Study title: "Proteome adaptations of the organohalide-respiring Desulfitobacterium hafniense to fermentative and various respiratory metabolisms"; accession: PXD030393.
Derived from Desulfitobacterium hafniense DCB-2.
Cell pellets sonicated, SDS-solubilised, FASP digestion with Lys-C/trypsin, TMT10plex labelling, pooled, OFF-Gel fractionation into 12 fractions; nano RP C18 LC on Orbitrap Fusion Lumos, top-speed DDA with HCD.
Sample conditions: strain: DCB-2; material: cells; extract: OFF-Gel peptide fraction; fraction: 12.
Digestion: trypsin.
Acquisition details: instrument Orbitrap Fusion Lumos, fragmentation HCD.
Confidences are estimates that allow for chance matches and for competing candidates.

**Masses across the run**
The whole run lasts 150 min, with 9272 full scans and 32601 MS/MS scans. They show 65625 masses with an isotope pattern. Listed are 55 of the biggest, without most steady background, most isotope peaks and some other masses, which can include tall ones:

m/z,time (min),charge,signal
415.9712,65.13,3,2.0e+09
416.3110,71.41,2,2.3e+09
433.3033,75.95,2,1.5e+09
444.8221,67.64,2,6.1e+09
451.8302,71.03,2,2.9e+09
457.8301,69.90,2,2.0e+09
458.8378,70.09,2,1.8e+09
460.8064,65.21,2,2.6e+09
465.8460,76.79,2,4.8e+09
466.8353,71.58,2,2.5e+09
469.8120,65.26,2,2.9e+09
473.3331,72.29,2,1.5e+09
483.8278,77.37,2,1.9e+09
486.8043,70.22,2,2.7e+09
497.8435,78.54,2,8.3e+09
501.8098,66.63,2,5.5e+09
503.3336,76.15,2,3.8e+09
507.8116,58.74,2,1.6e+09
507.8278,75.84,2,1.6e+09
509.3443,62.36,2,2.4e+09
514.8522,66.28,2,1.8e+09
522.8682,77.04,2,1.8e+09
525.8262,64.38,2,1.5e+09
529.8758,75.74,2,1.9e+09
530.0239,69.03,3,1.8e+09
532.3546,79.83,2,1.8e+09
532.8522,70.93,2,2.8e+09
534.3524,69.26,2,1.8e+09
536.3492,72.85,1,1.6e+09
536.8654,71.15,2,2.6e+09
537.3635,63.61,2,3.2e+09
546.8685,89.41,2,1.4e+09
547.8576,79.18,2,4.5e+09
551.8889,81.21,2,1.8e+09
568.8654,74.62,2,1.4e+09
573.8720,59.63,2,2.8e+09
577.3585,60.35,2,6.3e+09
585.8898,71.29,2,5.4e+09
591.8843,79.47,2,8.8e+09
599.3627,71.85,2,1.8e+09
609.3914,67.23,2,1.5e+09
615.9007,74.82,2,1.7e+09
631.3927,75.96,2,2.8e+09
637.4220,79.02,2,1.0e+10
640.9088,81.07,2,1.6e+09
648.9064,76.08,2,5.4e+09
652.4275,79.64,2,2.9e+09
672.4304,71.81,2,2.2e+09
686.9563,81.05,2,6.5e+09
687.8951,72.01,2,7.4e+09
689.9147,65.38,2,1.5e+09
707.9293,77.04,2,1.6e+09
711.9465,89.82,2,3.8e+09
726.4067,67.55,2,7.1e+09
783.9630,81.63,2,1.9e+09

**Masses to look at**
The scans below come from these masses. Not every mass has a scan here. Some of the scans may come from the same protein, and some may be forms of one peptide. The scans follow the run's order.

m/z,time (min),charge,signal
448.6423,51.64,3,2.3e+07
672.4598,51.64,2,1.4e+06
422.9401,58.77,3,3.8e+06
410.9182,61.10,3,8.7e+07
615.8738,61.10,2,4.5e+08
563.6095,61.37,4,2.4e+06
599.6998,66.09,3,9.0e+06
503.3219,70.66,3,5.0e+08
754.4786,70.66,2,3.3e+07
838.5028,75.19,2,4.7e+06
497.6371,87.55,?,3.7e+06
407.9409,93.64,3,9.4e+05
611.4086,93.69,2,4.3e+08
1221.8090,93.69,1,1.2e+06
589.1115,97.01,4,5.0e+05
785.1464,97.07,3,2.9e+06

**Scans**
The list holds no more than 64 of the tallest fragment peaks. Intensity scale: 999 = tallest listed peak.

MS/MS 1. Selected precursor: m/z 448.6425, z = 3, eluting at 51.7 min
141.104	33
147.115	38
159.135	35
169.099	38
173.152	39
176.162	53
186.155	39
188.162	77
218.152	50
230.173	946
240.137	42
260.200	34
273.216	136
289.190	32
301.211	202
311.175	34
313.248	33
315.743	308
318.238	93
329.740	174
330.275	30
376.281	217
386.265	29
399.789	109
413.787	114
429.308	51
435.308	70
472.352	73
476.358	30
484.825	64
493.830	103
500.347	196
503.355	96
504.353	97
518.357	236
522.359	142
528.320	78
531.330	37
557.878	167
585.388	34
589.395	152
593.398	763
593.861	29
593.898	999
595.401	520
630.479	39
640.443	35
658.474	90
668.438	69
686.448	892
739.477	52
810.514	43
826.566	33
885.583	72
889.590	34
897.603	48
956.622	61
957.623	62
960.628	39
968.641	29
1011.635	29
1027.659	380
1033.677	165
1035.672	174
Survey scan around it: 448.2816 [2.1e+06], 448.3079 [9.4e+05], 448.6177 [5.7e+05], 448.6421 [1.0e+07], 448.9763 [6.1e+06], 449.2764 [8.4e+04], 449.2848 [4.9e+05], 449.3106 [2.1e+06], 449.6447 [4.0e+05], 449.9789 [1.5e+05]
Peak labels: tag ion at 230.173 | int(PAA) at 240.137 | a(1) at 273.216 | b(1) at 301.211 | int(PAAA) at 311.175 | b(2)^2 at 329.740 | y(1) at 376.281 | b(4)^2 at 413.787 | y(2)-H2O at 429.308 | b(6)^2 at 484.825 | y(3)-H2O at 500.347 | y(3) at 518.357 | y(6)^2 at 522.359 | y(4) at 589.395 | a(2) at 630.479 | b(2) at 658.474 | y(5) at 686.448 | b(4) at 826.566 | b(5) at 897.603 | b(6) at 968.641
Ranking: {"[+229.1629]-AK[+229.1629]PAAAK[+229.1629]": "99%"}

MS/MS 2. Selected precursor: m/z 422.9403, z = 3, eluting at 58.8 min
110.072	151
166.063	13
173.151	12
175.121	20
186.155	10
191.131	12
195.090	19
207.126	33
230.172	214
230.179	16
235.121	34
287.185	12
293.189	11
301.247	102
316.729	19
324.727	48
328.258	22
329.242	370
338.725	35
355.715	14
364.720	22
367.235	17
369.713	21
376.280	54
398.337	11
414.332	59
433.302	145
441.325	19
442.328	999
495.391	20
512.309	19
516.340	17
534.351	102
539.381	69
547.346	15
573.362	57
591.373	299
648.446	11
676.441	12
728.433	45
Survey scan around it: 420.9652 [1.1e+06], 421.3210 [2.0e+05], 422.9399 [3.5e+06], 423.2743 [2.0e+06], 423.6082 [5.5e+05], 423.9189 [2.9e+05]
Peak labels: imm H at 110.072 | int(HG) at 195.090 | int(PH-CO) at 207.126 | tag ion at 230.172 | int(PH) at 235.121 | y(4)-H2O^2 at 287.185 | a(1) at 301.247 | b(1) at 329.242 | b(4)^2 at 338.725 | y(5)-H2O^2 at 355.715 | y(5)^2 at 364.720 | b(5)^2 at 367.235 | y(1) at 376.280 | a(2) at 414.332 | y(2) at 433.302 | b(2) at 442.328 | y(3)-H2O at 516.340 | y(3) at 534.351 | b(3) at 539.381 | y(4)-H2O at 573.362 | y(4) at 591.373 | a(4) at 648.446 | b(4) at 676.441 | y(5) at 728.433
Ranking: {"[+229.1629]-VLPHGTGK[+229.1629]": "99%"}

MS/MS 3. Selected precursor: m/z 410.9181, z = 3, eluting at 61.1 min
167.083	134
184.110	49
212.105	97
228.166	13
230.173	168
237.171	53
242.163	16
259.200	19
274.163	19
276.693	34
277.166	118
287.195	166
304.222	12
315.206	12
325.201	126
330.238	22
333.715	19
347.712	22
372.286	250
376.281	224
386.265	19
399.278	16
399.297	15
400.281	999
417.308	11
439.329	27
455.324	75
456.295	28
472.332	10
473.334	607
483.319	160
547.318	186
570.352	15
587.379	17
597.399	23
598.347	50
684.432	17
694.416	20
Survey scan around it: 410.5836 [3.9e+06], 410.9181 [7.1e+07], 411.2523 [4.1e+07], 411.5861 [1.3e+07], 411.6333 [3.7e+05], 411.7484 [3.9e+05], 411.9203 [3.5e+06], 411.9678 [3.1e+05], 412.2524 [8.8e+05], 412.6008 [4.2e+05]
Peak labels: int(PN-CO) at 184.110 | int(PN) at 212.105 | tag ion at 230.173 | y(2)^2 at 237.171 | a(1) at 259.200 | b(1) at 287.195 | a(2) at 372.286 | y(1) at 376.281 | b(2) at 400.281 | y(2)-H2O at 455.324 | y(2) at 473.334 | b(3)-CH4SO at 483.319 | b(3) at 547.318 | y(3)-NH3 at 570.352 | y(3) at 587.379 | y(4) at 684.432 | b(5)-CH4SO at 694.416
Ranking: {"[+229.1629]-GLM[+15.9949]PNPK[+229.1629]": "99%"}

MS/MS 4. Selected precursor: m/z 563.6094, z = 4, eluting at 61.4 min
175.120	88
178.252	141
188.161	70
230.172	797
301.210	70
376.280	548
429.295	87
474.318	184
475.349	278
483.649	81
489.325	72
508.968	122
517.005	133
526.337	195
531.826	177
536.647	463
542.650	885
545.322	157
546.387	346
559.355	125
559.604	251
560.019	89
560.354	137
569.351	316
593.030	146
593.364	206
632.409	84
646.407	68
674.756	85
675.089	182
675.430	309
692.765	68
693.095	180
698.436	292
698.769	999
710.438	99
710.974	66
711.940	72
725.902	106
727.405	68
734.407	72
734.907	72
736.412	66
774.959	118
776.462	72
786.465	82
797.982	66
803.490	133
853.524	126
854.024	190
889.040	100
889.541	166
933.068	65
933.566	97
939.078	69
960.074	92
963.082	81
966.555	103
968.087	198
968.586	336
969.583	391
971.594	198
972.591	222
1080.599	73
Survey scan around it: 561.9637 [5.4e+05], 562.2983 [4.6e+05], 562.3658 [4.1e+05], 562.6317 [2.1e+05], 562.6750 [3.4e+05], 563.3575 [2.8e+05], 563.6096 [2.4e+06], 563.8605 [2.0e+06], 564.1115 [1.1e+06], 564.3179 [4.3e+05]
Peak labels: tag ion at 230.172 | b(1) at 301.210 | y(1) at 376.280 | b(6)^3 at 429.295 | y(2) at 475.349 | b(7)^3 at 483.649 | b(8)^3 at 526.337 | y(3) at 546.387 | parent-NH3^4 at 559.355 | parent-NH3^4+i at 559.604 | b(9)^3 at 569.351 | b(10)^3 at 593.030 | b(10)^3+i at 593.364 | y(4) at 675.430 | y(5)-NH3 at 786.465 | y(5) at 803.490 | b(9)^2 at 853.524 | b(9)^2+i at 854.024 | b(10)^2 at 889.040 | b(10)^2+i at 889.541 | y(6) at 966.555 | y(7) at 1080.599
Ranking: {"[+229.1629]-AK[+229.1629]VGK[+229.1629]NYQEAVK[+229.1629]": "99%"}

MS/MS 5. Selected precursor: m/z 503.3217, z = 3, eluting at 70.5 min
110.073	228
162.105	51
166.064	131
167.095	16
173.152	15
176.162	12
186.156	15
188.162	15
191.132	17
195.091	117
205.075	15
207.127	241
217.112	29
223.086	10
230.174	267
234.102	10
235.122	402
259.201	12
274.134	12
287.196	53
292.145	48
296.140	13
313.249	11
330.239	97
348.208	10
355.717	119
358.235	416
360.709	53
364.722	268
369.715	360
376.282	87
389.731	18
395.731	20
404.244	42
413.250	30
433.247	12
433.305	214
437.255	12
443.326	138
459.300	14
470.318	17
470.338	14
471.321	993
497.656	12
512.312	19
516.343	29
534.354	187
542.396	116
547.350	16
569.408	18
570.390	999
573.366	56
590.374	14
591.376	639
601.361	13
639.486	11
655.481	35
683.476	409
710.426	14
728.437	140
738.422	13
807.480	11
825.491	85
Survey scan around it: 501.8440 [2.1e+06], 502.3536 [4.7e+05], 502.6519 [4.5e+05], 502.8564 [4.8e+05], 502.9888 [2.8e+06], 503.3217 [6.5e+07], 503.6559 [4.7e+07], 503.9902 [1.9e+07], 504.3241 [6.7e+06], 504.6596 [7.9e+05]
Compared with scan 2, this peptide measures about 241.14 Da heavier. The peaks in common include that scan's y(1), y(2), y(3), y(4), y(5) and y(5)^2. Moved by the same mass, divided by the ion's charge: scan 2's b(1) to 570.390 (b(4) here), b(2) to 683.476 (b(5) here), b(4)^2 to 459.300 (b(7)^2 here).
Peak labels: imm H at 110.073 | int(HG-CO) at 167.095 | int(HG) at 195.091 | int(PH-CO) at 207.127 | tag ion at 230.174 | int(PH) at 235.122 | a(1) at 259.201 | b(1) at 287.196 | int(PHG) at 292.145 | int(HGT) at 296.140 | a(2) at 330.239 | int(LPH) at 348.208 | y(5)-H2O^2 at 355.717 | b(2) at 358.235 | y(5)^2 at 364.722 | y(1) at 376.282 | y(6)-H2O^2 at 404.244 | y(6)^2 at 413.250 | y(2) at 433.305 | a(3) at 443.326 | b(7)^2 at 459.300 | b(3) at 471.321 | y(3)-H2O at 516.343 | y(3) at 534.354 | a(4) at 542.396 | b(4) at 570.390 | y(4)-H2O at 573.366 | y(4) at 591.376 | a(5) at 655.481 | b(5) at 683.476 | y(5)-H2O at 710.426 | y(5) at 728.437 | y(6)-H2O at 807.480 | y(6) at 825.491
Ranking: {"[+229.1629]-GALVLPHGTGK[+229.1629]": "99%"}

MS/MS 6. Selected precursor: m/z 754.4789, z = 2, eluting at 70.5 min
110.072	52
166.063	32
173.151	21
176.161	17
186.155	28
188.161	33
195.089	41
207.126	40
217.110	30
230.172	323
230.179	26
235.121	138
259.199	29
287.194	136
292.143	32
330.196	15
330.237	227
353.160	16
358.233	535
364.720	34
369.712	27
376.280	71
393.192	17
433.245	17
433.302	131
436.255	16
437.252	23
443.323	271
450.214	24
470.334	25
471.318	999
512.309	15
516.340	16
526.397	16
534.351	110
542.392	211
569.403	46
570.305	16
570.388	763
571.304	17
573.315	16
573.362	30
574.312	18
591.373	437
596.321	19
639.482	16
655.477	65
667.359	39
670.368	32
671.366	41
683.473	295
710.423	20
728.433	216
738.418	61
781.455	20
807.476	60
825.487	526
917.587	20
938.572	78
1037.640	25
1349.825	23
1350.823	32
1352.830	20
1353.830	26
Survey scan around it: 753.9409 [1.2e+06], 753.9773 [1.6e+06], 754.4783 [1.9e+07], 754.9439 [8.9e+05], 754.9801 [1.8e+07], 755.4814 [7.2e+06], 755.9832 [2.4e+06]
The same neutral mass as scan 5, at another charge and at about the same time. Recurring here: that scan's b(5), y(1), y(2), y(3), y(4), y(5), y(5)^2 and y(6).
Peak labels: imm H at 110.072 | int(HG) at 195.089 | int(PH-CO) at 207.126 | tag ion at 230.172 | int(PH) at 235.121 | a(1) at 259.199 | b(1) at 287.194 | int(PHG) at 292.143 | a(2) at 330.237 | int(HGTG) at 353.160 | b(2) at 358.233 | y(5)^2 at 364.720 | y(1) at 376.280 | int(PHGT) at 393.192 | y(2) at 433.302 | a(3) at 443.323 | int(PHGTG) at 450.214 | b(3) at 471.318 | y(3)-H2O at 516.340 | y(3) at 534.351 | a(4) at 542.392 | b(4) at 570.388 | y(4)-H2O at 573.362 | y(4) at 591.373 | a(5) at 655.477 | b(5) at 683.473 | y(5)-H2O at 710.423 | y(5) at 728.433 | y(6)-H2O at 807.476 | y(6) at 825.487 | b(7) at 917.587 | y(7) at 938.572 | y(8) at 1037.640
Ranking: {"[+229.1629]-GALVLPHGTGK[+229.1629]": "99%"}

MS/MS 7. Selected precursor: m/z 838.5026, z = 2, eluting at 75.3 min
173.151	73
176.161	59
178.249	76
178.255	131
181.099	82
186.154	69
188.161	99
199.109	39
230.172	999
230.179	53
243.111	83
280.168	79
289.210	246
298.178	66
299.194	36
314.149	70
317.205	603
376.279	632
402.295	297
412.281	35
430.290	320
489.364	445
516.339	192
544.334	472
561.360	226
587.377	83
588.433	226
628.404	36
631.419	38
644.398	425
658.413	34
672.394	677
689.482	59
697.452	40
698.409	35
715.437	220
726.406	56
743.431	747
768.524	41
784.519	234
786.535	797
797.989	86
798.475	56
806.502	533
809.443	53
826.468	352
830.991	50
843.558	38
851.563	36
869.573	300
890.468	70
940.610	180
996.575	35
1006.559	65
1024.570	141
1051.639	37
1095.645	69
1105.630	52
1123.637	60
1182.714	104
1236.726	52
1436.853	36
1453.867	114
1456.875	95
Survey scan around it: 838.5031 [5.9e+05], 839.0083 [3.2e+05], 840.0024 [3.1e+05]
Peak labels: int(PT-H2O) at 181.099 | int(PT) at 199.109 | tag ion at 230.172 | int(NQ) at 243.111 | int(PTV-H2O) at 280.168 | a(1) at 289.210 | int(PTV) at 298.178 | int(NQA) at 314.149 | b(1) at 317.205 | y(1) at 376.279 | a(2) at 402.295 | b(2)-H2O at 412.281 | b(2) at 430.290 | y(2) at 489.364 | a(3) at 516.339 | b(3) at 544.334 | y(3) at 588.433 | a(4) at 644.398 | b(4) at 672.394 | y(4) at 689.482 | a(5) at 715.437 | b(5)-NH3 at 726.406 | b(5) at 743.431 | y(5)-H2O at 768.524 | y(5) at 786.535 | parent-CH4SO^2 at 806.502 | b(6)-CH4SO at 826.468 | y(6)-CH4SO at 869.573 | b(6) at 890.468 | y(7)-CH4SO at 940.610 | b(8)-CH4SO at 1024.570 | b(9)-CH4SO at 1123.637 | y(9)-CH4SO at 1182.714 | b(10)-CH4SO at 1236.726
Ranking: {"[+229.1629]-SINQAM[+15.9949]PTVLK[+229.1629]": "99%"}

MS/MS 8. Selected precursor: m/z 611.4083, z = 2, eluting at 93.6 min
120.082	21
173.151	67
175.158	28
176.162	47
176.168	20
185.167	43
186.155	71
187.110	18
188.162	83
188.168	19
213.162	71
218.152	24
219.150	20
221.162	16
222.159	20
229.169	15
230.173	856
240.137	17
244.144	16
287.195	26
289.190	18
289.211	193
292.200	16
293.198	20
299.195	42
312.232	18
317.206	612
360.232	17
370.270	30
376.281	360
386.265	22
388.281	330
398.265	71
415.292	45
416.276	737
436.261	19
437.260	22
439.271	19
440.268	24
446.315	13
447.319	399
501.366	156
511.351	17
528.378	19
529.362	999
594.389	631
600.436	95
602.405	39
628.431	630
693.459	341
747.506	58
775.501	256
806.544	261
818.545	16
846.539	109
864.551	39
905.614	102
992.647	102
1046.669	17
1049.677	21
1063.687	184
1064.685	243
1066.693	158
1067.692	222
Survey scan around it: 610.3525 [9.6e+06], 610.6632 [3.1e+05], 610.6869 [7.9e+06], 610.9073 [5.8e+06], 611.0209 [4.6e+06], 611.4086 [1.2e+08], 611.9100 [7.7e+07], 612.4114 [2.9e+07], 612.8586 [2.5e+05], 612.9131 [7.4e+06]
Peak labels: imm F at 120.082 | int(VL-CO) at 185.167 | int(VL) at 213.162 | tag ion at 230.173 | a(1) at 289.211 | int(VLV) at 312.232 | b(1) at 317.206 | int(LVF) at 360.232 | y(1) at 376.281 | a(2) at 388.281 | b(2)-H2O at 398.265 | b(2) at 416.276 | y(2) at 447.319 | a(3) at 501.366 | b(3)-H2O at 511.351 | b(3) at 529.362 | y(3) at 594.389 | a(4) at 600.436 | parent-H2O^2 at 602.405 | b(4) at 628.431 | y(4) at 693.459 | a(5) at 747.506 | b(5) at 775.501 | y(5) at 806.544 | a(6) at 818.545 | b(6) at 846.539 | y(6) at 905.614
Ranking: {"[+229.1629]-SVLVFAK[+229.1629]": "99%"}

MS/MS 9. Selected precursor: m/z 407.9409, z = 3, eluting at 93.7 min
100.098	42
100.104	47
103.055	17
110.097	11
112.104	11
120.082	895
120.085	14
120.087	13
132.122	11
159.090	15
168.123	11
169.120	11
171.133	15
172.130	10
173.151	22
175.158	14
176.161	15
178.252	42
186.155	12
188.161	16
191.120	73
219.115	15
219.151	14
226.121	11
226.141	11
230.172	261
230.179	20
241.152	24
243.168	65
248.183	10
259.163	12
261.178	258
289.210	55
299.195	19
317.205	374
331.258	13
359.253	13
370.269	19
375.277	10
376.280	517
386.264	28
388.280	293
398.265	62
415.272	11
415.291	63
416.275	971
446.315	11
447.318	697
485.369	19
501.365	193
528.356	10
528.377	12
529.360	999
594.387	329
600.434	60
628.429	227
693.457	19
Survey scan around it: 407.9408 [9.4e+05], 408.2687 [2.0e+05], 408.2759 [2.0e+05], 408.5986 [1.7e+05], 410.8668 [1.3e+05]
Same neutral mass as scan 8, in a different charge state and at about the same time. The peaks in common include that scan's b(1), b(2), b(3), b(4), y(1), y(2), y(3) and y(4).
Peak labels: imm F at 120.082 | int(FA-CO) at 191.120 | int(FA) at 219.115 | tag ion at 230.172 | a(1) at 289.210 | b(1) at 317.205 | y(1)-NH3 at 359.253 | y(1) at 376.280 | a(2) at 388.280 | b(2)-H2O at 398.265 | b(2) at 416.275 | y(2) at 447.318 | a(3) at 501.365 | b(3) at 529.360 | y(3) at 594.387 | a(4) at 600.434 | b(4) at 628.429 | y(4) at 693.457
Ranking: {"[+229.1629]-SVLVFAK[+229.1629]": "99%"}

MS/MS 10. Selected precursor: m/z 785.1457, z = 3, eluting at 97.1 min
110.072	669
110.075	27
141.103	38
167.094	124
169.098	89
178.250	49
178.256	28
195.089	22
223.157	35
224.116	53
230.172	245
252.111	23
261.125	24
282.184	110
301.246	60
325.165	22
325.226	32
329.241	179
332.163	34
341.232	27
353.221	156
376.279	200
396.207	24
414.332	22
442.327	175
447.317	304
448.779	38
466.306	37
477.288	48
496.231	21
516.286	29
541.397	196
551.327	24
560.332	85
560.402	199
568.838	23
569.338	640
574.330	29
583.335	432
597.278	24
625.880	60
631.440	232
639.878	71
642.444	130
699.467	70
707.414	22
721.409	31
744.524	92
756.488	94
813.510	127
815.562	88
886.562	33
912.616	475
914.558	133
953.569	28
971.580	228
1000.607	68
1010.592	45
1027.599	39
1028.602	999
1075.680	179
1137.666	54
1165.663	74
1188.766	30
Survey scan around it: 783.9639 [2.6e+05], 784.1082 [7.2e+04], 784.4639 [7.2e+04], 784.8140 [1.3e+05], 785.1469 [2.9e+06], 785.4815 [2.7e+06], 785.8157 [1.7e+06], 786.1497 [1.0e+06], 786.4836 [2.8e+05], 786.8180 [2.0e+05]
Peak labels: imm H at 110.072 | int(PA-CO) at 141.103 | int(GH-CO) at 167.094 | int(PA) at 169.098 | int(GH) at 195.089 | tag ion at 230.172 | int(GGH) at 252.111 | int(YP) at 261.125 | int(PAL) at 282.184 | a(1) at 301.246 | b(1) at 329.241 | int(YPA) at 332.163 | int(PALA) at 353.221 | y(1) at 376.279 | a(2) at 414.332 | b(2) at 442.327 | y(2) at 447.317 | int(PALAI) at 466.306 | b(3) at 541.397 | y(3) at 560.402 | b(11)-H2O^2 at 574.330 | b(11)^2 at 583.335 | y(4) at 631.440 | b(12)^2 at 639.878 | b(4) at 642.444 | b(5) at 699.467 | b(13)^2 at 721.409 | y(5) at 744.524 | b(6) at 756.488 | b(7) at 813.510 | y(6) at 815.562 | a(8) at 886.562 | y(7) at 912.616 | b(8) at 914.558 | b(9)-H2O at 953.569 | b(9) at 971.580 | a(10) at 1000.607 | b(10)-H2O at 1010.592 | b(10) at 1028.602 | y(8) at 1075.680 | a(11) at 1137.666 | b(11) at 1165.663 | y(9) at 1188.766
Ranking: {"[+229.1629]-VIVTGGGTGGHIYPALAIAK[+229.1629]": "99%"}

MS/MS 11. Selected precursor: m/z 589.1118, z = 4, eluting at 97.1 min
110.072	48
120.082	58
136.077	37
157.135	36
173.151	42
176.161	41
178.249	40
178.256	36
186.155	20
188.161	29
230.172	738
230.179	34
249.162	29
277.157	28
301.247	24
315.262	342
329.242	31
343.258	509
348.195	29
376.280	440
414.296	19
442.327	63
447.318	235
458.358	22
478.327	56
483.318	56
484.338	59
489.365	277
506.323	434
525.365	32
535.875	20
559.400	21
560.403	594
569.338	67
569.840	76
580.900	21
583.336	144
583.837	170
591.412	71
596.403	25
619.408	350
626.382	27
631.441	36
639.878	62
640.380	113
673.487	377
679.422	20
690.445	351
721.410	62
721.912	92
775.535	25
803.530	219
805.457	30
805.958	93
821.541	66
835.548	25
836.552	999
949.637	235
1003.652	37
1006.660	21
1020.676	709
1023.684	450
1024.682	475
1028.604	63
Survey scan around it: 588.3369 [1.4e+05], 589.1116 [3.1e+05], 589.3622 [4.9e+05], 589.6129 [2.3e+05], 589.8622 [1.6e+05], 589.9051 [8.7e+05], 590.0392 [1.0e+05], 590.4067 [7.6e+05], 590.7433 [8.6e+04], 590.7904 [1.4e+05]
The same neutral mass as scan 10, in a different charge state and at about the same time. Recurring here: scan 10's b(10), b(11)^2, b(12)^2, b(13)^2, y(1), y(2), y(3) and y(4).
Peak labels: imm H at 110.072 | imm Y at 136.077 | tag ion at 230.172 | a(1) at 301.247 | b(1) at 329.242 | y(1) at 376.280 | b(2) at 442.327 | y(2) at 447.318 | y(3) at 560.403 | b(11)^2 at 583.336 | b(11)^2+i at 583.837 | y(4) at 631.441 | b(12)^2 at 639.878 | b(13)^2 at 721.410 | b(13)^2+i at 721.912 | b(15)^2 at 805.457 | b(10) at 1028.604
Ranking: {"[+229.1629]-VIVTGGGTGGHIYPALAIAK[+229.1629]": "99%"}

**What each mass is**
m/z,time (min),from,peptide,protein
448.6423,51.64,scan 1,[+229.1629]-AK[+229.1629]PAAAK[+229.1629],rplA
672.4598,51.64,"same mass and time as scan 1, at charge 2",[+229.1629]-AK[+229.1629]PAAAK[+229.1629],rplA
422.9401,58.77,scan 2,[+229.1629]-VLPHGTGK[+229.1629],rplA
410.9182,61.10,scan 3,[+229.1629]-GLM[+15.9949]PNPK[+229.1629],rplA
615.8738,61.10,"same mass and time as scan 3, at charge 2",[+229.1629]-GLM[+15.9949]PNPK[+229.1629],rplA
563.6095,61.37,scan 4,[+229.1629]-AK[+229.1629]VGK[+229.1629]NYQEAVK[+229.1629],rplA
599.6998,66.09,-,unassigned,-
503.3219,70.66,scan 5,[+229.1629]-GALVLPHGTGK[+229.1629],rplA
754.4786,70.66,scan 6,[+229.1629]-GALVLPHGTGK[+229.1629],rplA
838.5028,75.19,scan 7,[+229.1629]-SINQAM[+15.9949]PTVLK[+229.1629],murG
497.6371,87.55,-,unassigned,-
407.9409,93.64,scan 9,[+229.1629]-SVLVFAK[+229.1629],rplA
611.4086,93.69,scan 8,[+229.1629]-SVLVFAK[+229.1629],rplA
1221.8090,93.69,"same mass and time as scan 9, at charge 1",[+229.1629]-SVLVFAK[+229.1629],rplA
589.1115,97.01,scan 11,[+229.1629]-VIVTGGGTGGHIYPALAIAK[+229.1629],murG
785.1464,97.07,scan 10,[+229.1629]-VIVTGGGTGGHIYPALAIAK[+229.1629],murG

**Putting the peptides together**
- Scans 1, 2, 3, 4, 5, 6, 8 and 9: 6 peptides of Large ribosomal subunit protein uL1 (rplA, B8G1V1). These scans cover residues 2-13, 61-71, 74-80, 135-141 and 199-205 of its 230 residues.
- Scans 7, 10 and 11: 2 peptides of UDP-N-acetylglucosamine--N-acetylmuramyl-(pentapeptide) pyrophosphoryl-undecaprenol N-acetylglucosamine transferase (murG, B8FT56). These scans cover residues 3-22 and 201-211 of its 369 residues.